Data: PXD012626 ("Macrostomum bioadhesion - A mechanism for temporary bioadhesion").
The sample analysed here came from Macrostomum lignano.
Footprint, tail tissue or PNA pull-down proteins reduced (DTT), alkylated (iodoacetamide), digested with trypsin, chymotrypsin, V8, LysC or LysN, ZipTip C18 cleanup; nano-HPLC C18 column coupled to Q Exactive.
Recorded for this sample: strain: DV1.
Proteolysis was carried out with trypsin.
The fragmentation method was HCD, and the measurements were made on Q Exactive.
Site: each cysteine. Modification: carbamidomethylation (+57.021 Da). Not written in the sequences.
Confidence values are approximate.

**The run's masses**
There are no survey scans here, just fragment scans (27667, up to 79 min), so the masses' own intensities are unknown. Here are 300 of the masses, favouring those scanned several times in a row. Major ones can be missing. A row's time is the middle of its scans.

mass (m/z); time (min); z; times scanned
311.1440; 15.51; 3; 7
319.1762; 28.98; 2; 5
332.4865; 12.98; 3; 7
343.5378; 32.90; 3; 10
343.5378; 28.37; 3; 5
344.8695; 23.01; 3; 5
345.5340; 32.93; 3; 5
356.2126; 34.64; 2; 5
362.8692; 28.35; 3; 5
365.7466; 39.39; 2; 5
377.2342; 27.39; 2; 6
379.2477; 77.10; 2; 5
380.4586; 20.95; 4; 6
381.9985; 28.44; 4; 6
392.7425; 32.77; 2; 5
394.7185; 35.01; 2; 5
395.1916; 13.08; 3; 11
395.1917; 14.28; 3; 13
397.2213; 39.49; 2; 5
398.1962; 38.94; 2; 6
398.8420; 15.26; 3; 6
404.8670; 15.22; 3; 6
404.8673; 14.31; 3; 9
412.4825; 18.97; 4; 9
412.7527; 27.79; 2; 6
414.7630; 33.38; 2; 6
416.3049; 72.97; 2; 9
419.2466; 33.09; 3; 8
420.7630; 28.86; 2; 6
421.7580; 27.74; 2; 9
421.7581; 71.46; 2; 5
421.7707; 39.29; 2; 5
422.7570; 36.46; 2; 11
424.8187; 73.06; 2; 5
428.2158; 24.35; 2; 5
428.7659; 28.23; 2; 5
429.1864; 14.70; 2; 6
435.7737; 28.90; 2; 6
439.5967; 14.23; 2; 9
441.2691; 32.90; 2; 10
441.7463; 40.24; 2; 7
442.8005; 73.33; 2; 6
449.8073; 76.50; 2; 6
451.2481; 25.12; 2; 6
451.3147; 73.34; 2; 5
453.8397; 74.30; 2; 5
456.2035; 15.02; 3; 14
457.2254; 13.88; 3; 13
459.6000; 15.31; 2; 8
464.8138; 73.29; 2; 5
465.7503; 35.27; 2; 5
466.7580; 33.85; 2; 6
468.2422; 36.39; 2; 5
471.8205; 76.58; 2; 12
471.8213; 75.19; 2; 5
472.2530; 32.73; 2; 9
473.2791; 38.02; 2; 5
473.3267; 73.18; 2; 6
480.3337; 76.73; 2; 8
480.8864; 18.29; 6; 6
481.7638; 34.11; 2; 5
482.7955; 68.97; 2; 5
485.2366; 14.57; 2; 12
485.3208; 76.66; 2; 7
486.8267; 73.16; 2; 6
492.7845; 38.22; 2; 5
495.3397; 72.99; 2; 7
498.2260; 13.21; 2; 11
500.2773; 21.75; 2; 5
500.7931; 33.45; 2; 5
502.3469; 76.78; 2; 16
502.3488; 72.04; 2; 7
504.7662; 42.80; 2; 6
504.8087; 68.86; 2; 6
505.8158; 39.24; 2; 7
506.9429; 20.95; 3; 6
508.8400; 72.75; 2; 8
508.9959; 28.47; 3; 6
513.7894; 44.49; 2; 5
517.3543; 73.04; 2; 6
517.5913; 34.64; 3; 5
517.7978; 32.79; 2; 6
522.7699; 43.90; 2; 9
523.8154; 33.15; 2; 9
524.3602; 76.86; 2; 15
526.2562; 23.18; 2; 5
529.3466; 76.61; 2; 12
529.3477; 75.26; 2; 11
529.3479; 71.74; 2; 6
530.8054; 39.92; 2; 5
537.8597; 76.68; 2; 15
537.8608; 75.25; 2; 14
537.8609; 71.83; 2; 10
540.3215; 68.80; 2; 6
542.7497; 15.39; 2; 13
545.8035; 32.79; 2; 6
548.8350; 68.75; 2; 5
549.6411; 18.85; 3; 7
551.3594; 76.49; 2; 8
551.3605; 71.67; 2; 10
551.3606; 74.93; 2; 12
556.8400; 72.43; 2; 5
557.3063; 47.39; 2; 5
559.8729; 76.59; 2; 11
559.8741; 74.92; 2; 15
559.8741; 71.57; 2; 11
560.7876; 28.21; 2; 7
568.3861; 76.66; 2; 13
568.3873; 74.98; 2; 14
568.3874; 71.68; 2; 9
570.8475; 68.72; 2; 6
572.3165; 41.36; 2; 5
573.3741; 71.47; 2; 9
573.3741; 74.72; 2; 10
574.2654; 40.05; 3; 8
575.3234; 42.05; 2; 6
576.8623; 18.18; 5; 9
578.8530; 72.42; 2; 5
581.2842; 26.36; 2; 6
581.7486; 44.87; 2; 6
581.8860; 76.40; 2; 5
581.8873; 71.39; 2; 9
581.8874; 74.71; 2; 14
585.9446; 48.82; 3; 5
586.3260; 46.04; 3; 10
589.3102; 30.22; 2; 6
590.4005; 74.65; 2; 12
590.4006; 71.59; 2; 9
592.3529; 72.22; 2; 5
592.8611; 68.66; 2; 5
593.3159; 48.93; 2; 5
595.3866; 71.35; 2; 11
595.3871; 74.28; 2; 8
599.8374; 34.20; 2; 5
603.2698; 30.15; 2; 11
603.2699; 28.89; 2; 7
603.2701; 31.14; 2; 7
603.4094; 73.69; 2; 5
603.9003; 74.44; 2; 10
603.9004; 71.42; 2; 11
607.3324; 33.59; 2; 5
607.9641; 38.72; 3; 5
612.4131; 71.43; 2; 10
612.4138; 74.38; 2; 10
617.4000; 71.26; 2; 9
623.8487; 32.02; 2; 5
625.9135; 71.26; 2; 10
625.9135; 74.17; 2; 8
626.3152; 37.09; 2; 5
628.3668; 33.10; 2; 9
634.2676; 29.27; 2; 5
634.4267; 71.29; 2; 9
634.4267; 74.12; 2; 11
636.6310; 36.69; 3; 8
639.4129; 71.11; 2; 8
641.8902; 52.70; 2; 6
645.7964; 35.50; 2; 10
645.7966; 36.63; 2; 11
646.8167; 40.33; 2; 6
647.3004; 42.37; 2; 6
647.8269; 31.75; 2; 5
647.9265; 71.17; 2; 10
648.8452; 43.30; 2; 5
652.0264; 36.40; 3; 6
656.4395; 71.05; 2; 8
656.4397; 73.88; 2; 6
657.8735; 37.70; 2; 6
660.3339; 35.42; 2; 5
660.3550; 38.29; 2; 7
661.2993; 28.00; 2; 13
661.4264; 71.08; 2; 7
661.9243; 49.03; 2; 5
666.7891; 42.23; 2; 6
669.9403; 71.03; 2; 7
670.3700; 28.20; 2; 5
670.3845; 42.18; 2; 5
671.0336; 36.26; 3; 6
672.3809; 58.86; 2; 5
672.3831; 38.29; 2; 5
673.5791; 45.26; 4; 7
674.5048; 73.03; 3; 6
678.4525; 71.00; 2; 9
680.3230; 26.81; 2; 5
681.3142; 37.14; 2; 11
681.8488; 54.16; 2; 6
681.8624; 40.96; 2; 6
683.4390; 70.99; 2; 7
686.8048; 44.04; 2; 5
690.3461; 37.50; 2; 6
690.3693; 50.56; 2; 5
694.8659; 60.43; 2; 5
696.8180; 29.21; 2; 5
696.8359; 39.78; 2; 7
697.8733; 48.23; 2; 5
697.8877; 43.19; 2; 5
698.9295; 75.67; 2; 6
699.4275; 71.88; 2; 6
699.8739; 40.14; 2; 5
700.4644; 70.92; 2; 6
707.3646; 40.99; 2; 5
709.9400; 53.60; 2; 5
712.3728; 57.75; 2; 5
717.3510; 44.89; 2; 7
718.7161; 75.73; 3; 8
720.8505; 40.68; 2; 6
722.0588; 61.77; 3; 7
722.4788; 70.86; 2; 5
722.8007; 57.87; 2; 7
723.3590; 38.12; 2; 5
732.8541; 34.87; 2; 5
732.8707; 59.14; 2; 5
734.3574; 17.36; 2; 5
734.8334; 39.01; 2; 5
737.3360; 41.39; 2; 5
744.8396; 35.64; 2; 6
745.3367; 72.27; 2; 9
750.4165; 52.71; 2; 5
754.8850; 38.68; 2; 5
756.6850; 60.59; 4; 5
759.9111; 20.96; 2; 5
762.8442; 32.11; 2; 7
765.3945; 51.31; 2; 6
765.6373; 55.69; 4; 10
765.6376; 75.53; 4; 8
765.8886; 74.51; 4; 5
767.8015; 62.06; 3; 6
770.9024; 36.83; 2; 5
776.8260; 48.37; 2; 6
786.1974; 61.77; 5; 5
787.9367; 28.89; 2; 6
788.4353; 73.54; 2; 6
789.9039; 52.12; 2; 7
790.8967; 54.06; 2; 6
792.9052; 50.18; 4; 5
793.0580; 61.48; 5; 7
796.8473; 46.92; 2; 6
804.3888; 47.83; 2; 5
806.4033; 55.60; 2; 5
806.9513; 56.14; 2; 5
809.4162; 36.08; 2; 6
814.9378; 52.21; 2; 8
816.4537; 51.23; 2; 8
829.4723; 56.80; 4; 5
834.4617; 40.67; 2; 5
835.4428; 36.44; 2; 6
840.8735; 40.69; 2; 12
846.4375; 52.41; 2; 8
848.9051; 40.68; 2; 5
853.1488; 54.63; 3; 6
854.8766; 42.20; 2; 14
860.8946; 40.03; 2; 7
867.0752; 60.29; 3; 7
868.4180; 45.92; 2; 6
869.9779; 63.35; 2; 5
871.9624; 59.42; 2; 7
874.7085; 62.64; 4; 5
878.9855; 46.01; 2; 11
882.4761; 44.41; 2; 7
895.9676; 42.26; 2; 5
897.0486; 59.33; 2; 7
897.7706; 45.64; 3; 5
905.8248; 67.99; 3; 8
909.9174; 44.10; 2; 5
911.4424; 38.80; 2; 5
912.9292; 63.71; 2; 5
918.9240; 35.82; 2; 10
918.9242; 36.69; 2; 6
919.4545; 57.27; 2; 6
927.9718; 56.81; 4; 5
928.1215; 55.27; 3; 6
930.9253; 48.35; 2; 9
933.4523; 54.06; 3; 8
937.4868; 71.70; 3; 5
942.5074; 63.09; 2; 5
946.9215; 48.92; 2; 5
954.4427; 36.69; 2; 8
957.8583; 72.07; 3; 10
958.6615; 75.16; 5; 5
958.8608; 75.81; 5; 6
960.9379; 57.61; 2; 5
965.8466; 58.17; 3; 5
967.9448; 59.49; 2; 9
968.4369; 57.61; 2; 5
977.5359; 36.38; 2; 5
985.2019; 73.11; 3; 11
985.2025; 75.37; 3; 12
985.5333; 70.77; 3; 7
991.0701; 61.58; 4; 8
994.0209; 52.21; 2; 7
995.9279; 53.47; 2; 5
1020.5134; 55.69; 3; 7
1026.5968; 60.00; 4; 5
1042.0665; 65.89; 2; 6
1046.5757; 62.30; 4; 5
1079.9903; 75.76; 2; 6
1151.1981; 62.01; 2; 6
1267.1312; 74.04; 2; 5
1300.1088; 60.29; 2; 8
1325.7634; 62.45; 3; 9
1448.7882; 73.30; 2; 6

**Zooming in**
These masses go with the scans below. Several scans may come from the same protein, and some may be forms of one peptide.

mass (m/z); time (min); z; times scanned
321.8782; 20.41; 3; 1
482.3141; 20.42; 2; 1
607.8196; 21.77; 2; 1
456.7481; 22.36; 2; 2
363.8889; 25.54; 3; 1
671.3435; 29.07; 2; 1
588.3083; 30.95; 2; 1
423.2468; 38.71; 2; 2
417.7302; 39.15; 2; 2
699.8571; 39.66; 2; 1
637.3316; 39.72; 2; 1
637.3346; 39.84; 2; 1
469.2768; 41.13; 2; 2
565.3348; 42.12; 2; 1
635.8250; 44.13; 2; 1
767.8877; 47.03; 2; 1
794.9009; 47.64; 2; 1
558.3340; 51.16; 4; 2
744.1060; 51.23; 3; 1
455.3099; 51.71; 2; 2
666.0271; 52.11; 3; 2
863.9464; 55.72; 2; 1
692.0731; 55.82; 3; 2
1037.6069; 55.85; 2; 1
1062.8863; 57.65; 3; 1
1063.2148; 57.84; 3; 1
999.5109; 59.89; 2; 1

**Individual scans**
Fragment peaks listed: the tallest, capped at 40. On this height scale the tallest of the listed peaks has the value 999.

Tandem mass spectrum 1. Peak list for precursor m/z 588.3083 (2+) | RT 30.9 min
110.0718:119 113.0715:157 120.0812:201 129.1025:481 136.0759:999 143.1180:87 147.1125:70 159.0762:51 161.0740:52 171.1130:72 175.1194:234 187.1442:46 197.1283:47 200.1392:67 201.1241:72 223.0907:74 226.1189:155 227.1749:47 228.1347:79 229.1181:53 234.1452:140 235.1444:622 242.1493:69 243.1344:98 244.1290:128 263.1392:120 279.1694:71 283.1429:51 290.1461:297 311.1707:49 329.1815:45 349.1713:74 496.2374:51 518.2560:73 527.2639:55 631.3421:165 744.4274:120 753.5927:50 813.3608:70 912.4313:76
Peak identities: y2 (290.15); y1 (175.12); y5 (631.34); y6 (744.43); y4 (518.26); b5-H2O (527.26); a2 (161.07)
Top candidate: GMDKLIIDDR (firm, 99%)
Protein: Uncharacterized protein (BOX15_Mlig028919g1, A0A267EVE8)
Apparently also in the isolation window: YVVDTTFDSK (2+), giving y1 (147.11); y2 (234.15); b2 (263.14); y3 (349.17); y4 (496.24); y7 (813.36); y8 (912.43)

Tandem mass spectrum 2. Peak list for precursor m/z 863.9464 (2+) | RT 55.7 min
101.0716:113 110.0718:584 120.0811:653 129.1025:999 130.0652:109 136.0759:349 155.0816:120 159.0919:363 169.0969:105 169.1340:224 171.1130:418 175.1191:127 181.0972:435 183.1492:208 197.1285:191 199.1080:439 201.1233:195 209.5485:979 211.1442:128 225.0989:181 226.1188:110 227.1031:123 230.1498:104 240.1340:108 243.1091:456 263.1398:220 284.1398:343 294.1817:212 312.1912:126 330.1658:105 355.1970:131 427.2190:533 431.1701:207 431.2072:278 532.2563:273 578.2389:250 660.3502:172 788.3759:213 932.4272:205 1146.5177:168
Peak identities: a2 (129.10); Imm-F (120.08); Imm-H (110.07); internal-PTID (427.22); y2 (243.11); y5 (578.24); y7 (788.38); internal-LPT-H2O (294.18); y4 (431.17); y9 (932.43); y2-H2O (225.10); y11 (1146.52); internal-GSPI (355.20); internal-LPT (312.19); internal-TID (330.17)
Top candidate: VGLPTIDVGSPIFGMHS (good, 90%)
Protein: Uncharacterized protein (BOX15_Mlig019903g2, A0A267H1N7)

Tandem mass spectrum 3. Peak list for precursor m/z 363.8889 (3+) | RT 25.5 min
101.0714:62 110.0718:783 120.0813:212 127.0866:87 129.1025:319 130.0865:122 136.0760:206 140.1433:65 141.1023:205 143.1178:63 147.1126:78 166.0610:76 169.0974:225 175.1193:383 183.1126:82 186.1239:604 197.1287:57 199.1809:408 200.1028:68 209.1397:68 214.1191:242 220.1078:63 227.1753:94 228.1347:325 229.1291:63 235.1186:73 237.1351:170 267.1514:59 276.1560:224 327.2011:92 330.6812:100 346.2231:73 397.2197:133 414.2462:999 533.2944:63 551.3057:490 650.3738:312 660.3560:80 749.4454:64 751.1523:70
Peak identities: y4 (414.25); Imm-H (110.07); internal-NV-CO (186.12); y5 (551.31); a2 (199.18); y1 (175.12); internal-LN (228.13); y6 (650.37); internal-NV (214.12); internal-PA (169.10); y5^2 (276.16); internal-PA-CO (141.10); internal-VH (237.14); y4-NH3 (397.22); b2 (227.18); internal-LNV (327.20); internal-HP (235.12); internal-VH-CO (209.14); y7 (749.45); y2-NH3 (229.13)
Top candidate: LLNVVHPAAR (firm, 99%)
Protein: Uncharacterized protein (BOX15_Mlig028919g1, A0A267EVE8)

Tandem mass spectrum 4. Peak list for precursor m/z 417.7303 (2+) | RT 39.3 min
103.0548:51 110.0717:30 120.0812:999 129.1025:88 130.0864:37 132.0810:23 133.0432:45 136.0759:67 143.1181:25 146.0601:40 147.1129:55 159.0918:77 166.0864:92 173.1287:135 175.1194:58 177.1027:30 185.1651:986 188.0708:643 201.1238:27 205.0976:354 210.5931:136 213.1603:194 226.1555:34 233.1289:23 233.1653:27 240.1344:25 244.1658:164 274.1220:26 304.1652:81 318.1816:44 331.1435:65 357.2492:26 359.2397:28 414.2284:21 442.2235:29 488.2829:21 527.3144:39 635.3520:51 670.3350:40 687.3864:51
Peak identities: Imm-F (120.08); b2 (205.10); y2 (244.17); y1-H2O (129.10); internal-GLC (331.14); y1 (147.11); y6 (687.39); Imm-C(cam) (133.04); b3 (318.18); b6-H2O (670.34); y1-NH3 (130.09); y2-H2O (226.16); a2 (177.10); y3 (357.25)
Top candidate: FGLCLPK (firm, 99%)
Protein: EF-hand domain-containing protein (BOX15_Mlig029914g1, A0A267GWT0)

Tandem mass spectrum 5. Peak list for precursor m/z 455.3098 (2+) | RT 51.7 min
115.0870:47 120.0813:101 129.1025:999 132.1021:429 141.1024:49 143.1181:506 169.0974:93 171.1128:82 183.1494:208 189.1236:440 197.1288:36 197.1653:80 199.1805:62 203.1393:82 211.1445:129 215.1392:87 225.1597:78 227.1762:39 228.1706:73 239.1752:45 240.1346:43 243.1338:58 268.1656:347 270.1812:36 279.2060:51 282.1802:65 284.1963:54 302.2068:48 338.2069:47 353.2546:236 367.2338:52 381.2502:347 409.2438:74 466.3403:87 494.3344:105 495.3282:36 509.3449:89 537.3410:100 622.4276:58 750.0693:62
Peak identities: none made
Top candidate: not identified

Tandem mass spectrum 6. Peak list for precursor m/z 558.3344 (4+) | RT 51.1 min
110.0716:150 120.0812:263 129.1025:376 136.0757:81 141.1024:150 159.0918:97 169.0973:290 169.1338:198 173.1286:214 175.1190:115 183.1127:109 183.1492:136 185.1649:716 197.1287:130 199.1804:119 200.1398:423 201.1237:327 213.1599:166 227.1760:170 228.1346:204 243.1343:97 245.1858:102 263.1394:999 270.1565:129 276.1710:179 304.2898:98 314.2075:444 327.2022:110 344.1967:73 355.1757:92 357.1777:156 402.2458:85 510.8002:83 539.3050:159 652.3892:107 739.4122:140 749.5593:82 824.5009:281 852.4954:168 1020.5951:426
Peak identities: a2 (185.16); y9 (1020.60); Imm-F (120.08); b2 (213.16); y4 (539.31); internal-NLE (357.18); Imm-H (110.07); y4^2 (270.16); y1 (175.12); b3 (327.20); y5 (652.39); y3 (402.25); y9^2 (510.80); internal-PVF (344.20)
Top candidate: LVNLEAPVFKVPSLAIHLNR (good, 90%)
Protein: Uncharacterized protein (BOX15_Mlig019903g2, A0A267H1N7)

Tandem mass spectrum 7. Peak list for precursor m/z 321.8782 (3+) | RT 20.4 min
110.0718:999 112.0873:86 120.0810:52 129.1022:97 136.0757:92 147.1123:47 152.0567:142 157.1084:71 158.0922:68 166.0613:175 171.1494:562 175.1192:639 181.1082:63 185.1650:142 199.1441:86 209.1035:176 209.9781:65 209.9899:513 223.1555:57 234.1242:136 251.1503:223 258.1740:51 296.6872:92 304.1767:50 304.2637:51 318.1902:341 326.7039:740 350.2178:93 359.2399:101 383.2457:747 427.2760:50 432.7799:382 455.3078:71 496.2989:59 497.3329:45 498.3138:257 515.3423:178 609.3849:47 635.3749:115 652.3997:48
Peak identities: Imm-H (110.07); y6^2 (383.25); y5^2 (326.70); y1 (175.12); a2 (171.15); y7^2 (432.78); y5-NH3^2 (318.19); y4-NH3 (498.31); internal-IH (251.15); y4 (515.34); internal-HA (209.10); y5-NH3 (635.37); internal-VIH (350.22); b2 (199.14); Imm-R-NH3 (112.09); y1-H2O (157.11); y1-NH3 (158.09); internal-HA-CO (181.11); internal-IH-CO (223.16); y4^2 (258.17); y3-NH3 (427.28); y5 (652.40); y4-H2O (497.33)
Top candidate: VVIHALRR (firm, 99%)
Protein: Uncharacterized protein (BOX15_Mlig028919g1, A0A267EVE8)

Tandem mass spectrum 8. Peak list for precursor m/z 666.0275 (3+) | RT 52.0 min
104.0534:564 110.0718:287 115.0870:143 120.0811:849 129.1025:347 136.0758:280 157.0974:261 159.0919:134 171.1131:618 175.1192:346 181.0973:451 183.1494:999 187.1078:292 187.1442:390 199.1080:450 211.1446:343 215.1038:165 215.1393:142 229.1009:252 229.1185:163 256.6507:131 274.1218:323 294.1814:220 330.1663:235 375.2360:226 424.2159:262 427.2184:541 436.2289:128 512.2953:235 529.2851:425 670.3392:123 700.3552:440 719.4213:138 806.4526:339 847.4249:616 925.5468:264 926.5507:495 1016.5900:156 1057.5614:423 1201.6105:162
Against scan 2, this peptide measures about 269.18 Da heavier. Shifted by that mass: that scan's y2 to 512.30 (y4 here), y4 to 700.36 (y6 here), y5 to 847.42 (y7 here), y7 to 1057.56 (y9 here), y9 to 1201.61 (y11 here).
Peak identities: internal-LP-CO (183.15); Imm-F (120.08); internal-GL (171.11); y7 (847.42); Imm-M (104.05); internal-PTID (427.22); internal-PT-H2O (181.10); internal-PT (199.11); y6 (700.36); y9^2 (529.29); y9 (1057.56); internal-TI-CO (187.14); a2 (129.10); y1 (175.12); internal-LP (211.14); internal-DV-CO (187.11); Imm-H (110.07); y7^2 (424.22); b2 (157.10); y4 (512.30); internal-TID (330.17); y3 (375.24); internal-DV (215.10); internal-ID (229.12); y11 (1201.61); internal-TI (215.14); y4^2 (256.65)
Top candidate: VGLPTIDVGSPIFGMHSIR (good, 90%)
Protein: Uncharacterized protein (BOX15_Mlig019903g2, A0A267H1N7)

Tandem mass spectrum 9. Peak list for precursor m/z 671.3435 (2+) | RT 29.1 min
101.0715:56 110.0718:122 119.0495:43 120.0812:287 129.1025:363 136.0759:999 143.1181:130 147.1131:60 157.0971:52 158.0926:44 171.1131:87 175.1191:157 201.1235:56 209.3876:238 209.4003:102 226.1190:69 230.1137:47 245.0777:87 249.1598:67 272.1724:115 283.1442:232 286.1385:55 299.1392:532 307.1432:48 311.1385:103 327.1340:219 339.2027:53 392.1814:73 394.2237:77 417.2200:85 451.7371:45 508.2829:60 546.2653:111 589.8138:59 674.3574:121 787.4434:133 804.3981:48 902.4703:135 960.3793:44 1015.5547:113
Peak identities: Imm-Y (136.08); a2 (299.14); b2 (327.13); y1 (175.12); y7 (902.47); y6 (787.44); y5 (674.36); y8 (1015.55); y4 (546.27); y3 (417.22); y6^2 (394.22); internal-YLD (392.18); y8^2 (508.28); y9^2 (589.81); Imm-Q (101.07); y7^2 (451.74); y1-NH3 (158.09)
Top candidate: YYLDLKENQR (firm, 99%)
Protein: PURA (A0A1I8G9C6)

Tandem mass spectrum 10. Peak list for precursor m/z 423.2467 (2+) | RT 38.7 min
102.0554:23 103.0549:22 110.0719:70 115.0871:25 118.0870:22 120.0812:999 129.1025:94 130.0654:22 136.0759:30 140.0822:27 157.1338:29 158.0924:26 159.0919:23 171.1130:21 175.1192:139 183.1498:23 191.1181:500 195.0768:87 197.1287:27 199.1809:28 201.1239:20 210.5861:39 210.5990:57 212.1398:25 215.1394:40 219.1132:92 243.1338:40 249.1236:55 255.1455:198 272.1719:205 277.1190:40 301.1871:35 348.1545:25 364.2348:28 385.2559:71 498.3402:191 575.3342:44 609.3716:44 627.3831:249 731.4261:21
Peak identities: Imm-F (120.08); a2 (191.12); y5 (627.38); y2 (272.17); y2-NH3 (255.15); y4 (498.34); y1 (175.12); b2 (219.11); y3 (385.26); internal-FE-CO (249.12); y5-H2O (609.37); internal-FE (277.12); internal-EL (243.13); internal-EL-CO (215.14); y1-NH3 (158.09); b3 (348.15); Imm-E (102.06)
Top candidate: AFELIPR (firm, 99%)
Protein: Uncharacterized protein (BOX15_Mlig028919g1, A0A267EVE8)

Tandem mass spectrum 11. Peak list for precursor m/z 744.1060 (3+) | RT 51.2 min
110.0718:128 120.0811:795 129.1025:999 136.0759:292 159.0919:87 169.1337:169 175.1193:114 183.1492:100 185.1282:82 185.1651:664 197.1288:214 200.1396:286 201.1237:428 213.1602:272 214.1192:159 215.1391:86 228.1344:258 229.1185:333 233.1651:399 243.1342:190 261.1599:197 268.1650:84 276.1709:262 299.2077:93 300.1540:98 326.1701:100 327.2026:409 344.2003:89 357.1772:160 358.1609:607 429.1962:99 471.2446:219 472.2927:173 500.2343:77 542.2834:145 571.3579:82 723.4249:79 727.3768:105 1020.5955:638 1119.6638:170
Same neutral mass as scan 6, in a different charge state and at about the same time. Shared peaks include scan 6's b2, b3, y1 and y9.
Peak identities: Imm-F (120.08); a2 (185.17); y9 (1020.60); b3 (327.20); b2 (213.16); internal-PVFK (472.29); y10 (1119.66); internal-NLE (357.18); Imm-H (110.07); y1 (175.12); a3 (299.21); internal-APV (268.17); internal-PVFKV (571.36); y6 (723.42)
Top candidate: LVNLEAPVFKVPSLAIHLNR (good, 90%)
Protein: Uncharacterized protein (BOX15_Mlig019903g2, A0A267H1N7)

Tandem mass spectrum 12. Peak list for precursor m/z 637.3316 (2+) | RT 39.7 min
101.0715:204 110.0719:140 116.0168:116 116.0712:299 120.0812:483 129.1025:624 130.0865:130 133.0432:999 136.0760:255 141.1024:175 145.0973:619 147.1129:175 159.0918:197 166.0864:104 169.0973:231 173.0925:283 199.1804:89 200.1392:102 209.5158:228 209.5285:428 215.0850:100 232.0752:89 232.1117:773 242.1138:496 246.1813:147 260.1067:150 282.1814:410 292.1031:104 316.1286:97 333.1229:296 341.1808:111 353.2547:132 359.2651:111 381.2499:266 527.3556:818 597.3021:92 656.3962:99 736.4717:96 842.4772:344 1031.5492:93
Peak identities: Imm-C(cam) (133.04); y5 (527.36); y1-H2O (129.10); a2 (145.10); internal-PAL (282.18); y7 (842.48); b3 (333.12); b2 (173.09); internal-PALV (381.25); Imm-W (159.09); y1 (147.11); y2 (246.18); y1-NH3 (130.09); y3 (359.27); y6 (656.40)
Top candidate: TACVWEPALVK (firm, 99%)
Protein: Uncharacterized protein (BOX15_Mlig028919g1, A0A267EVE8)

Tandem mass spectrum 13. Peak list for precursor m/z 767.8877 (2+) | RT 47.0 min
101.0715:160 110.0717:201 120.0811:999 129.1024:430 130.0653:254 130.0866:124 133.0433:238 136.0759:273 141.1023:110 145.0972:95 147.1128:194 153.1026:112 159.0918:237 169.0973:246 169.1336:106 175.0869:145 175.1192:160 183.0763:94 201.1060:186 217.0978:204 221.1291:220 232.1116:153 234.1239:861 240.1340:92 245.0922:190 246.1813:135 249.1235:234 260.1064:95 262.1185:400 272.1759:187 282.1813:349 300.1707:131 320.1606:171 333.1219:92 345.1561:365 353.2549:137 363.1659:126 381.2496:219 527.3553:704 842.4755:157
Compared with scan 12, this peptide measures about 261.11 Da heavier. The peaks in common include scan 12's y1, y2, y5 and y7.
Peak identities: Imm-F (120.08); a2 (234.12); y5 (527.36); y1-H2O (129.10); b2 (262.12); b3-H2O (345.16); internal-PAL (282.18); internal-PA (169.10); Imm-C(cam) (133.04); Imm-W (159.09); internal-FT (249.12); internal-FT-CO (221.13); internal-PALV (381.25); y1 (147.11); b2-NH3 (245.09); internal-FTA (320.16); y7 (842.48); internal-CV-CO (232.11); y2 (246.18); b3 (363.17); y1-NH3 (130.09); internal-PA-CO (141.10); internal-CV (260.11); internal-TAC (333.12)
Top candidate: NFTACVWEPALVK (firm, 99%)
Protein: Uncharacterized protein (BOX15_Mlig028919g1, A0A267EVE8)

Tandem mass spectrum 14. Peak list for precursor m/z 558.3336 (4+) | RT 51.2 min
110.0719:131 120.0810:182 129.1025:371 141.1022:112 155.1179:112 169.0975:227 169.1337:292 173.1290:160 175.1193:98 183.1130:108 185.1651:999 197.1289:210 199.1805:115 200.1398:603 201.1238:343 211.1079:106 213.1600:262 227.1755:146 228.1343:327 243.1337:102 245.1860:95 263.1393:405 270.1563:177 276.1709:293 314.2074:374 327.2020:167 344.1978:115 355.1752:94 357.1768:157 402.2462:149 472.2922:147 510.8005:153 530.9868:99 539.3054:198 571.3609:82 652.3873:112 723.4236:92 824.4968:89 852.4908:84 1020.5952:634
Same precursor as scan 6 and at about the same time. The peaks in common include scan 6's b3, y1, y3, y4, y4^2, y5, y9 and y9^2.
Peak identities: a2 (185.17); y9 (1020.60); b2 (213.16); y4 (539.31); Imm-F (120.08); y4^2 (270.16); b3 (327.20); internal-NLE (357.18); y9^2 (510.80); y3 (402.25); internal-PVFK (472.29); Imm-H (110.07); internal-PVF (344.20); y5 (652.39); y14^3 (530.99); y1 (175.12); y6 (723.42); internal-PVFKV (571.36)
Top candidate: LVNLEAPVFKVPSLAIHLNR (good, 90%)
Protein: Uncharacterized protein (BOX15_Mlig019903g2, A0A267H1N7)

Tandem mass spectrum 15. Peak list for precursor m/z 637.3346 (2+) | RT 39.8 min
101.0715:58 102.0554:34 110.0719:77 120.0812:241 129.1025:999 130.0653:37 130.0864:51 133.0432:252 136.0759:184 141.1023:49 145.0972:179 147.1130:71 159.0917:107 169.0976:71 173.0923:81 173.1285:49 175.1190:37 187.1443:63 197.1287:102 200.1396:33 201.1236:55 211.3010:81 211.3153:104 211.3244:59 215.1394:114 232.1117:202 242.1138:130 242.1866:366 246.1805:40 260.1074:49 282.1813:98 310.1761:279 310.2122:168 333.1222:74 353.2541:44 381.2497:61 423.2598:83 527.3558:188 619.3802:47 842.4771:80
Same precursor as scan 12 and at about the same time. Recurring here: scan 12's b2, b3, y1, y2, y5 and y7.
Peak identities: y1-H2O (129.10); Imm-C(cam) (133.04); y5 (527.36); a2 (145.10); Imm-W (159.09); b2 (173.09); y7 (842.48); b3 (333.12); y1 (147.11); y1-NH3 (130.09); y2 (246.18); Imm-E (102.06)
Top candidate: TACVWEPALVK (good, 95%)
Protein: Uncharacterized protein (BOX15_Mlig028919g1, A0A267EVE8)

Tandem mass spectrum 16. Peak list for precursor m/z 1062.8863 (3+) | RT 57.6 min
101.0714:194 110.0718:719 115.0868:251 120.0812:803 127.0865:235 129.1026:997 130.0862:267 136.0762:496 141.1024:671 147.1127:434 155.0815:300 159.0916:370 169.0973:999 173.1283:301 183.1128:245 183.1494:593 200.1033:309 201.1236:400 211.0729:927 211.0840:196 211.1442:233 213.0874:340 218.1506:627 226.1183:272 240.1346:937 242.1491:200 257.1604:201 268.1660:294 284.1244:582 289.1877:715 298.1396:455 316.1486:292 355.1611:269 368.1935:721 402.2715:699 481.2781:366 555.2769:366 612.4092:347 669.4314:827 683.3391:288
Peak identities: y1-H2O (129.10); internal-PAA (240.13); y7 (669.43); Imm-F (120.08); internal-PAAQ (368.19); y3 (289.19); y4 (402.27); y2 (218.15); internal-DPA (284.12); b3-H2O (298.14); y1 (147.11); b2 (201.12); internal-PAAQL (481.28); b6 (555.28); y6 (612.41); a2 (173.13); internal-IGP (268.17); b3 (316.15); b7 (683.34); internal-DPAA (355.16); y1-NH3 (130.09); b2-H2O (183.11); Imm-Q (101.07)
Top candidate: LSDPAAQLQDFVIRQDMACGSTIGPILAAK (good, 90%)
Protein: Uncharacterized protein (BOX15_Mlig019903g2, A0A267H1N7)

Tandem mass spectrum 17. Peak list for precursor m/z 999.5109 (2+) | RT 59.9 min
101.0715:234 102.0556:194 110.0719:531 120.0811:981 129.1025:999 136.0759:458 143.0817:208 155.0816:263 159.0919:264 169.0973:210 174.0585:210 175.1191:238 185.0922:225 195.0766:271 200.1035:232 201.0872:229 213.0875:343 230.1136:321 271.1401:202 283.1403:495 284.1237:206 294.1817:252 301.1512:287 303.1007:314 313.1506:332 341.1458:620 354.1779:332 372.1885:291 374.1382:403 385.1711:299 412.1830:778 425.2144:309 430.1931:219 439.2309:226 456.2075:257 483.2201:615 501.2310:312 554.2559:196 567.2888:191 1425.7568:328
Peak identities: y1-H2O (129.10); Imm-F (120.08); b5-H2O (412.18); b4-H2O (341.15); b6-H2O (483.22); internal-PGQ (283.14); b2-H2O (213.09); internal-APGQ (354.18); y13 (1425.76); internal-TGA (230.11); b6 (501.23); internal-TGAA (301.15); y2 (294.18); Imm-Q (101.07); internal-GAA (200.10); internal-PGQGV (439.23); b5 (430.19); internal-GAAA (271.14); b7-H2O (554.26); a1 (102.06); internal-PGQGVQ (567.29)
Top candidate: ETGAAAAPGQGVQLFSAFFK via the M+1 peak (tentative, 60%); alternatively something unlisted (tentative, 40%)
Protein: Uncharacterized protein (BOX15_Mlig019903g2, A0A267H1N7), if the peptide is right

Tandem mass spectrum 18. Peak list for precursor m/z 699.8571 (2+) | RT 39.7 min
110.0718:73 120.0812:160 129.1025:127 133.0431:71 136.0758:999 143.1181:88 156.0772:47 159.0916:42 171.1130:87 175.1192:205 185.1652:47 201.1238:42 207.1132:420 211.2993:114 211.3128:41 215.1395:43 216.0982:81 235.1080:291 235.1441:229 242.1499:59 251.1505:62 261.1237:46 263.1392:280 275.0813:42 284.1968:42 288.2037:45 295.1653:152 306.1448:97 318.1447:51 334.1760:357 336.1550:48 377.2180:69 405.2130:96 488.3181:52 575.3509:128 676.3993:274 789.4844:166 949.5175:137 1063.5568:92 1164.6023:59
Peak identities: Imm-Y (136.08); a2 (207.11); b2 (235.11); y6 (676.40); y1 (175.12); y7 (789.48); y8 (949.52); y5 (575.35); y9 (1063.56); internal-TN (216.10); Imm-C(cam) (133.04); y10 (1164.60); y4 (488.32); b3-H2O (318.14); b3 (336.16); y2 (288.20); internal-LT (215.14); internal-SL (201.12); internal-NC (275.08)
Top candidate: YATNCLTSSLLR (firm, 99%)
Protein: Uncharacterized protein (BOX15_Mlig019903g2, A0A267H1N7)

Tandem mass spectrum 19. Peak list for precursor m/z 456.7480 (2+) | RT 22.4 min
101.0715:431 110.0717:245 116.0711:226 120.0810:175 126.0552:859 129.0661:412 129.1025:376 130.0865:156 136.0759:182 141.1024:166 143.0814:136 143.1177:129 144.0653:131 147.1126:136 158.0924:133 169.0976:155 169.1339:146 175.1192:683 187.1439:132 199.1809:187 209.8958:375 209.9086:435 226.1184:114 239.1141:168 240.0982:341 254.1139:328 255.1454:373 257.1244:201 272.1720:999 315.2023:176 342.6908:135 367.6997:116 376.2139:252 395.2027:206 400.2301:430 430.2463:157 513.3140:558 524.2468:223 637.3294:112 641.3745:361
Peak identities: y2 (272.17); y1 (175.12); y4 (513.31); Imm-Q (101.07); y3 (400.23); y2-NH3 (255.15); y5 (641.37); b2-H2O (254.11); a1 (116.07); y1-NH3 (158.09); b1 (144.07)
Top candidate: [Acetyl]-TQQIQPR (firm, 99%)
Protein: Uncharacterized protein (BOX15_Mlig028919g1, A0A267EVE8)

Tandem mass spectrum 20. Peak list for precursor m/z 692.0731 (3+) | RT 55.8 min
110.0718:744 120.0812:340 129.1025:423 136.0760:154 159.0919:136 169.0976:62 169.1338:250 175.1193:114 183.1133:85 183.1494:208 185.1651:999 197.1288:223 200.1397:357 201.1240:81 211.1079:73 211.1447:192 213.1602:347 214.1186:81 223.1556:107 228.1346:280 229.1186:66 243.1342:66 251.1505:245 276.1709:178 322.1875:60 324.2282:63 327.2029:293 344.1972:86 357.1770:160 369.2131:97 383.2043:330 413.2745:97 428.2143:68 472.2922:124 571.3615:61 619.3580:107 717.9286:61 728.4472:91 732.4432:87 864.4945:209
Against scan 11, the neutral mass is about 156.10 Da lighter. The peaks in common include scan 11's b2 and b3. Moved by the same mass: that scan's y9 to 864.49 (y8 here).
Peak identities: a2 (185.17); Imm-H (110.07); b2 (213.16); Imm-F (120.08); y3 (383.20); b3 (327.20); y2-H2O (228.13); internal-PV-CO (169.13); internal-IH (251.15); internal-PV (197.13); y8 (864.49); internal-FK (276.17); internal-NLE (357.18); internal-PVFK (472.29); internal-PSLAIH (619.36); internal-IH-CO (223.16); internal-PSLA (369.21); internal-PVF (344.20); internal-SL-H2O (183.11); internal-SL (201.12); internal-VN (214.12); internal-NLEA (428.21); y2-NH3 (229.12); internal-LE (243.13); internal-AP (169.10); internal-PVFKV (571.36); y13^2 (717.93); internal-AIH (322.19)
Top candidate: LVNLEAPVFKVPSLAIHLN (good, 85%); alternatively something unlisted (speculative, 15%)
Protein: Uncharacterized protein (BOX15_Mlig019903g2, A0A267H1N7)

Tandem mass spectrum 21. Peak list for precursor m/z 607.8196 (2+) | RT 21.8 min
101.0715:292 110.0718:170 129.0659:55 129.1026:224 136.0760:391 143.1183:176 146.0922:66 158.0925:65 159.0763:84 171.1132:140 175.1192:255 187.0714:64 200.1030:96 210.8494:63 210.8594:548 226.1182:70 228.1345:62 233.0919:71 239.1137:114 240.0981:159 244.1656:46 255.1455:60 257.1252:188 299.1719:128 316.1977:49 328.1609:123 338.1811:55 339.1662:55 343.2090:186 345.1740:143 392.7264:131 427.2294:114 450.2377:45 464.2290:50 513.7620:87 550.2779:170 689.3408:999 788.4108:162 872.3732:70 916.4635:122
Peak identities: y6 (689.34); Imm-Q (101.07); y1 (175.12); a2 (143.12); y7 (788.41); y6^2 (345.17); b2 (171.11); b3 (299.17); internal-AQQ (328.16); y8 (916.46); b4 (427.23); y9-H2O^2 (513.76); y1-NH3 (158.09); y4 (464.23)
Top candidate: VAQQVPQTGMR (firm, 99%)
Protein: PURA (A0A1I8G9C6)

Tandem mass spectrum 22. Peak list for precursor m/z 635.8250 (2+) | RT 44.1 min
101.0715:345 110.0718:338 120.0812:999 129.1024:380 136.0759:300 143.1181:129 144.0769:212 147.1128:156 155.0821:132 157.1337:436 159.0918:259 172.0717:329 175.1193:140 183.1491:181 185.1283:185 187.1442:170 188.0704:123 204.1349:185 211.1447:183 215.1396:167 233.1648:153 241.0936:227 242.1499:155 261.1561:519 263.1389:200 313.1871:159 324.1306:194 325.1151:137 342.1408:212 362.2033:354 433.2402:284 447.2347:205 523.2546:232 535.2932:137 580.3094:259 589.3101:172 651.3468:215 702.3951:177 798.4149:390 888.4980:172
Peak identities: Imm-F (120.08); y3 (261.16); y8 (798.41); y1-H2O (129.10); y4 (362.20); b2 (172.07); y5 (433.24); y6 (580.31); b3-H2O (241.09); y7 (651.35); b4-H2O (342.14); a2 (144.08); y2 (204.13); internal-TI-CO (187.14); internal-TI (215.14); y1 (147.11)
Top candidate: NGSTIFAFATGGK (firm, 99%)
Protein: Uncharacterized protein (BOX15_Mlig019903g2, A0A267H1N7)
Apparently also in the isolation window: ALQASVLAAWGGK (2+), giving b2 (185.13); b3 (313.19); y4 (447.23); y6 (589.31); y7 (702.40); y9 (888.50)

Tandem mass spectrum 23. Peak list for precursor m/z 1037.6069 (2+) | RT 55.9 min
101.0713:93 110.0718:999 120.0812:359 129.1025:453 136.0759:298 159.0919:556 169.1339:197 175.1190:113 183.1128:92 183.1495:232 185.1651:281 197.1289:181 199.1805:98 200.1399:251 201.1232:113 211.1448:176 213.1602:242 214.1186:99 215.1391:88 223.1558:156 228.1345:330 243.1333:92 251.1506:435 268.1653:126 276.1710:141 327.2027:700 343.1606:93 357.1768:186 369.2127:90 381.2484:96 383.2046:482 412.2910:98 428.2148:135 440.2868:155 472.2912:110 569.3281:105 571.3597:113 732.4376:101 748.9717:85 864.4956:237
Same neutral mass as scan 20, in a different charge state and at about the same time. The peaks in common include scan 20's b2, b3, y3 and y8.
Peak identities: Imm-H (110.07); b3 (327.20); y3 (383.20); Imm-F (120.08); y2-H2O (228.13); a2 (185.17); b2 (213.16); y8 (864.50); internal-NLE (357.18); b4 (440.29); internal-NLEA (428.21); internal-APV (268.17); internal-PVFKV (571.36); internal-PVFK (472.29); b5 (569.33); a4 (412.29); internal-PSLA (369.21)
Top candidate: LVNLEAPVFKVPSLAIHLN (tentative, 55%); alternatively something unlisted (tentative, 45%)
Protein: Uncharacterized protein (BOX15_Mlig019903g2, A0A267H1N7), if the peptide is right

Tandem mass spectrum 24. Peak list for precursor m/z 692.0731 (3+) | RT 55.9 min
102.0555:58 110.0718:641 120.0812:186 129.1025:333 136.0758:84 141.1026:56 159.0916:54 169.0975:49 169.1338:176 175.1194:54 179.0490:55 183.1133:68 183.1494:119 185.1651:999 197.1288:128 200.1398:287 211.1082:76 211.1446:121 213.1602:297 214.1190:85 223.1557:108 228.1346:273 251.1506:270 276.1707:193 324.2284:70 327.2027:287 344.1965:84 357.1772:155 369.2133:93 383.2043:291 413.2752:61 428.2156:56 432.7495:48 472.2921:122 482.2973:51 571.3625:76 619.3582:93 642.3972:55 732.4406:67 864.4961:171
The same precursor as scan 20 and at about the same time. Shared peaks include that scan's b2, b3, y3 and y8.
Peak identities: a2 (185.17); Imm-H (110.07); b2 (213.16); y3 (383.20); b3 (327.20); y2-H2O (228.13); internal-IH (251.15); internal-FK (276.17); Imm-F (120.08); internal-PV-CO (169.13); y8 (864.50); internal-NLE (357.18); internal-PV (197.13); internal-PVFK (472.29); internal-IH-CO (223.16); internal-PSLA (369.21); internal-PSLAIH (619.36); internal-VN (214.12); internal-PVF (344.20); internal-PVFKV (571.36); Imm-E (102.06); internal-AP-CO (141.10); internal-NLEA (428.22); internal-PSLAI (482.30); internal-AP (169.10); y8^2 (432.75)
Top candidate: LVNLEAPVFKVPSLAIHLN (tentative, 60%); alternatively something unlisted (tentative, 40%)
Protein: Uncharacterized protein (BOX15_Mlig019903g2, A0A267H1N7), if the peptide is right

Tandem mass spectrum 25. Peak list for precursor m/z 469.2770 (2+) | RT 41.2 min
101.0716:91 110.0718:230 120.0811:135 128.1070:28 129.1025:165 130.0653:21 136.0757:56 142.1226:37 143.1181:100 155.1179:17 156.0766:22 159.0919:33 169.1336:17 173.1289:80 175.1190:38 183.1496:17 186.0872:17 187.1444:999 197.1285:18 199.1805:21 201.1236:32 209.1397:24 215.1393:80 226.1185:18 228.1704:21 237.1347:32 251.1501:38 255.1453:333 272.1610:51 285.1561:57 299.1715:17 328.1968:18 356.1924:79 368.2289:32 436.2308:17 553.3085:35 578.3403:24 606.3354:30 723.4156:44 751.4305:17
Peak identities: a2 (187.14); y2-NH3 (255.15); b2 (215.14); b3 (272.16); y7 (723.42); y1 (175.12); y5 (553.31); b2-H2O (197.13)
Top candidate: ITGLPPSPR (speculative, 30%); alternatively something unlisted (fair, 70%)
Protein: Secreted protein (A0A1I8GBA3), if the peptide is right

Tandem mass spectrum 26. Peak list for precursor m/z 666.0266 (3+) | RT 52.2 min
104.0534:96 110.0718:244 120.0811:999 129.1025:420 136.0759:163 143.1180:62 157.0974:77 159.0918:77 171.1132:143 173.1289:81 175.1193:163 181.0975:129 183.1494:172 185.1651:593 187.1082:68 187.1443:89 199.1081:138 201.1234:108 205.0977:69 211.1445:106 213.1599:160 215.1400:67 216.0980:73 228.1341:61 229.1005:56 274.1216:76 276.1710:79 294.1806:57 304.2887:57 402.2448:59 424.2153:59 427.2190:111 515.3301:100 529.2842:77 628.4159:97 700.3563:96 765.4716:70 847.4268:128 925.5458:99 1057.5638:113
Same precursor as scan 8 and at about the same time. Shared peaks include scan 8's b2, y1, y6, y7, y7^2, y9 and y9^2.
Peak identities: Imm-F (120.08); a2 (129.10); Imm-H (110.07); internal-LP-CO (183.15); y1 (175.12); internal-GL (171.11); internal-PT (199.11); internal-PT-H2O (181.10); y7 (847.43); y9 (1057.56); internal-PTID (427.22); internal-SI (201.12); internal-LP (211.14); Imm-M (104.05); y6 (700.36); internal-TI-CO (187.14); internal-SI-CO (173.13); b2 (157.10); y9^2 (529.28); internal-FG (205.10); internal-TI (215.14); internal-GL-CO (143.12); y7^2 (424.22)
Top candidate: VGLPTIDVGSPIFGMHSIR (good, 90%)
Protein: Uncharacterized protein (BOX15_Mlig019903g2, A0A267H1N7)
Apparently also in the isolation window: LVFGNTSAGVFKEDAASAEHLLNIR (4+), giving b2 (213.16); y3 (402.24); y4 (515.33); y5 (628.42); y6 (765.47)

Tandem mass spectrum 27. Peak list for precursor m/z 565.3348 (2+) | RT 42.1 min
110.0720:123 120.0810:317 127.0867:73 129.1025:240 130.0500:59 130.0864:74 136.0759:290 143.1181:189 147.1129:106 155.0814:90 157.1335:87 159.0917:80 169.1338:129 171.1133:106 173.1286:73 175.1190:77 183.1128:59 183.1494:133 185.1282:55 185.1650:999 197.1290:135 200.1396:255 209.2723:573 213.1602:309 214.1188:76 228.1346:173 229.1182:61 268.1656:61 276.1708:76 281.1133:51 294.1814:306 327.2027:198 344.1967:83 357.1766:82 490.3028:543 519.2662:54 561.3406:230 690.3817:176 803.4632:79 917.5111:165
Peak identities: a2 (185.17); y4 (490.30); Imm-F (120.08); b2 (213.16); y2 (294.18); internal-NL-CO (200.14); y1-H2O (129.10); y5 (561.34); b3 (327.20); y6 (690.38); internal-NL (228.13); y8 (917.51); internal-PV (197.13); internal-PV-CO (169.13); y1 (147.11); internal-PVF (344.20); internal-NLE (357.18); y7 (803.46); y2-H2O (276.17); internal-VN (214.12); y1-NH3 (130.09); internal-APV (268.17)
Top candidate: LVNLEAPVFK (firm, 99%)
Protein: Uncharacterized protein (BOX15_Mlig019903g2, A0A267H1N7)

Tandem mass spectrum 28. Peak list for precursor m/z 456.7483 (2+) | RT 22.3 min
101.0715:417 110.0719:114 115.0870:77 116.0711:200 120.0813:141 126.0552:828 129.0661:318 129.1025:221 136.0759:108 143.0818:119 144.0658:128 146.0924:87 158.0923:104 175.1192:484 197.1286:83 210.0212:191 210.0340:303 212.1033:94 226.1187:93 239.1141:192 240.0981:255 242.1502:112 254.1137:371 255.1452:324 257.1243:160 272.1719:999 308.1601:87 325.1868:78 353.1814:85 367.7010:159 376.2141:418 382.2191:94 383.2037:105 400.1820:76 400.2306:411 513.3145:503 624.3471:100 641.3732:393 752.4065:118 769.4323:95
Same precursor as scan 19 and at about the same time. The peaks in common include scan 19's b1, y1, y2, y3, y4 and y5.
Peak identities: y2 (272.17); y4 (513.31); y1 (175.12); Imm-Q (101.07); y3 (400.23); y5 (641.37); b2-H2O (254.11); y2-NH3 (255.15); a1 (116.07); internal-QQ (257.12); b1 (144.07); y6-NH3 (752.41); internal-QI (242.15); y3-NH3 (383.20); y1-NH3 (158.09); y5-NH3 (624.35); y6 (769.43); y3-H2O (382.22); internal-QP (226.12); b3 (400.18)
Top candidate: [Acetyl]-TQQIQPR (firm, 99%)
Protein: Uncharacterized protein (BOX15_Mlig028919g1, A0A267EVE8)

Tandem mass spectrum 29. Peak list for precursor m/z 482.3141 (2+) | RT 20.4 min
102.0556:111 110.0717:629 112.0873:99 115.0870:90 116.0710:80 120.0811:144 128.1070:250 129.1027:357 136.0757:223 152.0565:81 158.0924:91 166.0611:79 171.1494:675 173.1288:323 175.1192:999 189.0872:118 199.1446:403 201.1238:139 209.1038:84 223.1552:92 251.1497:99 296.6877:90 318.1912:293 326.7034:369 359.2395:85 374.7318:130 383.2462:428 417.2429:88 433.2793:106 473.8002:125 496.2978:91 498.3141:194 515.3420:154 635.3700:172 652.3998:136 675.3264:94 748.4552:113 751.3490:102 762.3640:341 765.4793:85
Same neutral mass as scan 7, in a different charge state and at about the same time. Shared peaks include scan 7's b2, y1, y4, y5, y5^2 and y6^2.
Peak identities: y1 (175.12); a2 (171.15); Imm-H (110.07); y6^2 (383.25); b2 (199.14); y5^2 (326.70); y5-NH3^2 (318.19); y4-NH3 (498.31); y5-NH3 (635.37); y4 (515.34); y5 (652.40); y6-NH3^2 (374.73); precursor-NH3^2 (473.80); y6-NH3 (748.46); Imm-R-NH3 (112.09); internal-IH (251.15); internal-IH-CO (223.16); y1-NH3 (158.09); y6 (765.48); internal-HA (209.10)
Top candidate: VVIHALRR (good, 95%)
Protein: Uncharacterized protein (BOX15_Mlig028919g1, A0A267EVE8)

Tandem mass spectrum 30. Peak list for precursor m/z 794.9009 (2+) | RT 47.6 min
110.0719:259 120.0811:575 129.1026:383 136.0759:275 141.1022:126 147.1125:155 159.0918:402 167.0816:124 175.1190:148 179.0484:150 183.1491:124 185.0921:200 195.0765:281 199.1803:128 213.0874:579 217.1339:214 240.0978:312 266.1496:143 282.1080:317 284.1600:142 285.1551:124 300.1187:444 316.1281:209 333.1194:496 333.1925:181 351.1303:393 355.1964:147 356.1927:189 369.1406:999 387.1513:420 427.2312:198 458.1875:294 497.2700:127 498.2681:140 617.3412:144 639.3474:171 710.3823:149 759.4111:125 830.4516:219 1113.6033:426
Peak identities: b2-H2O (213.09); b3-H2O (300.12); y12 (1113.60); b4-H2O (387.15); Imm-W (159.09); y1-H2O (129.10); b5-H2O (458.19); y9 (830.45); y2 (333.19); y1 (147.11); internal-APSV (355.20); y6 (617.34); internal-PSV-H2O (266.15); internal-PSV (284.16); internal-PSVAAA (497.27); y8 (759.41); internal-AAAA (285.16)
Top candidate: [Acetyl]-STSSAPSVAAAAAAAWK (good, 90%)
Protein: Uncharacterized protein (BOX15_Mlig019903g2, A0A267H1N7)

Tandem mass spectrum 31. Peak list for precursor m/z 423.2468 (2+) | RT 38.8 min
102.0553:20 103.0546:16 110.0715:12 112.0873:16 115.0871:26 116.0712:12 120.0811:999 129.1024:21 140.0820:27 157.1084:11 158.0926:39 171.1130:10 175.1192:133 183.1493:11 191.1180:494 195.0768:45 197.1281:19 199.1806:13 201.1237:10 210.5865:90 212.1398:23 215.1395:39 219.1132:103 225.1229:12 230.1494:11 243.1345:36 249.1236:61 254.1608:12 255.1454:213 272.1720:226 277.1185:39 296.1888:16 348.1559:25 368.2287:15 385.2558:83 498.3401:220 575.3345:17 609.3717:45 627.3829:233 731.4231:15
The same precursor as scan 10 and at about the same time. The peaks in common include scan 10's b2, b3, y1, y2, y3, y4 and y5.
Peak identities: Imm-F (120.08); a2 (191.12); y5 (627.38); y2 (272.17); y4 (498.34); y2-NH3 (255.15); y1 (175.12); b2 (219.11); y3 (385.26); internal-FE-CO (249.12); y5-H2O (609.37); internal-EL-CO (215.14); internal-FE (277.12); y1-NH3 (158.09); internal-EL (243.13); b3 (348.16); Imm-E (102.06); Imm-R-NH3 (112.09); y3-NH3 (368.23); y2-H2O (254.16); internal-EL-H2O (225.12); y1-H2O (157.11)
Top candidate: AFELIPR (firm, 99%)
Protein: Uncharacterized protein (BOX15_Mlig028919g1, A0A267EVE8)

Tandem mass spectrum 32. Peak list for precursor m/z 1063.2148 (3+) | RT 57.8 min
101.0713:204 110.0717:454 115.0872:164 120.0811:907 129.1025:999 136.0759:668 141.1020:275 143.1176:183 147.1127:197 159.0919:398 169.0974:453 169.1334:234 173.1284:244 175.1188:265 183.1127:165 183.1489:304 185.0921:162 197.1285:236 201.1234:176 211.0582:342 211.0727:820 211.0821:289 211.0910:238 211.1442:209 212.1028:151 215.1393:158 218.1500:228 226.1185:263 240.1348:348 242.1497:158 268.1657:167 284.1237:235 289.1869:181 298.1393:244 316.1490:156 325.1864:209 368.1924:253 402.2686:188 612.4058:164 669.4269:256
Peak identities: y1-H2O (129.10); Imm-F (120.08); internal-PAA (240.13); y7 (669.43); internal-PAAQ (368.19); b3-H2O (298.14); a2 (173.13); internal-DPA (284.12); y2 (218.15); Imm-Q (101.07); y1 (147.11); y4 (402.27); y3 (289.19); b2 (201.12); internal-IGP (268.17); b2-H2O (183.11); y6 (612.41); b3 (316.15)
Top candidate: LSDPAAQLQDFVIRQDMACGSTIGPILAAK via the M+1 peak (good, 90%)
Protein: Uncharacterized protein (BOX15_Mlig019903g2, A0A267H1N7)

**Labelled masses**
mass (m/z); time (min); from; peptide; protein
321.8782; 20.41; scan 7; VVIHALRR; Uncharacterized protein (A0A267EVE8)
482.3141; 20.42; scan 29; VVIHALRR; Uncharacterized protein (A0A267EVE8)
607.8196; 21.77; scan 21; VAQQVPQTGMR; PURA (A0A1I8G9C6)
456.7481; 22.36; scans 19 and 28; [Acetyl]-TQQIQPR; Uncharacterized protein (A0A267EVE8)
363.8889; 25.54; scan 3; LLNVVHPAAR; Uncharacterized protein (A0A267EVE8)
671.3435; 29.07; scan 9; YYLDLKENQR; PURA (A0A1I8G9C6)
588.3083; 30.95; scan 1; GMDKLIIDDR; Uncharacterized protein (A0A267EVE8)
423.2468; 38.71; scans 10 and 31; AFELIPR; Uncharacterized protein (A0A267EVE8)
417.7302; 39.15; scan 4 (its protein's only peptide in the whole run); FGLCLPK; EF-hand domain-containing protein (A0A267GWT0) (rests on one peptide)
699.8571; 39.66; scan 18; YATNCLTSSLLR; Uncharacterized protein (A0A267H1N7)
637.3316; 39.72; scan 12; TACVWEPALVK; Uncharacterized protein (A0A267EVE8)
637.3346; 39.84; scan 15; TACVWEPALVK; Uncharacterized protein (A0A267EVE8)
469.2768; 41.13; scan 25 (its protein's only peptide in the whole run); ITGLPPSPR (only a guess); Secreted protein (A0A1I8GBA3), if the peptide is right (rests on one peptide)
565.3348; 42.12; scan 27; LVNLEAPVFK; Uncharacterized protein (A0A267H1N7)
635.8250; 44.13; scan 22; NGSTIFAFATGGK; Uncharacterized protein (A0A267H1N7)
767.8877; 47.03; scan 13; NFTACVWEPALVK; Uncharacterized protein (A0A267EVE8)
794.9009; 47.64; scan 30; [Acetyl]-STSSAPSVAAAAAAAWK; Uncharacterized protein (A0A267H1N7)
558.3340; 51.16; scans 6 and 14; LVNLEAPVFKVPSLAIHLNR; Uncharacterized protein (A0A267H1N7)
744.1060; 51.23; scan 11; LVNLEAPVFKVPSLAIHLNR; Uncharacterized protein (A0A267H1N7)
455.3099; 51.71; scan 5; unknown; -
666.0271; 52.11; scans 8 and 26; VGLPTIDVGSPIFGMHSIR; Uncharacterized protein (A0A267H1N7)
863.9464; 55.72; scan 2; VGLPTIDVGSPIFGMHS; Uncharacterized protein (A0A267H1N7)
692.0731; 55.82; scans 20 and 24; LVNLEAPVFKVPSLAIHLN; Uncharacterized protein (A0A267H1N7)
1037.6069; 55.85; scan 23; LVNLEAPVFKVPSLAIHLN (uncertain); Uncharacterized protein (A0A267H1N7), if the peptide is right
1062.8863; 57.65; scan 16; LSDPAAQLQDFVIRQDMACGSTIGPILAAK; Uncharacterized protein (A0A267H1N7)
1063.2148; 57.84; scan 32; LSDPAAQLQDFVIRQDMACGSTIGPILAAK via the M+1 peak; Uncharacterized protein (A0A267H1N7)
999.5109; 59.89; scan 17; ETGAAAAPGQGVQLFSAFFK via the M+1 peak (uncertain); Uncharacterized protein (A0A267H1N7), if the peptide is right

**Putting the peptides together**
- Scans 1, 3, 7, 10, 12, 13, 15, 19, 28, 29 and 31: 7 peptides of Uncharacterized protein (BOX15_Mlig028919g1, A0A267EVE8). These scans cover residues 2-8, 47-56, 71-80, 123-130, 444-450 and 490-502 of its 549 residues.
- Scans 2, 6, 8, 11, 14, 16, 18, 20, 22, 26, 27, 30 and 32: 9 peptides of Uncharacterized protein (BOX15_Mlig019903g2, A0A267H1N7). These scans cover residues 2-18, 74-86, 165-184, 384-395 and 400-448 of its 480 residues. Scans 17, 23 and 24 may belong here too.
- Scans 9 and 21: 2 peptides of PURA (A0A1I8G9C6). These scans cover residues 108-117 and 123-133 of its 412 residues.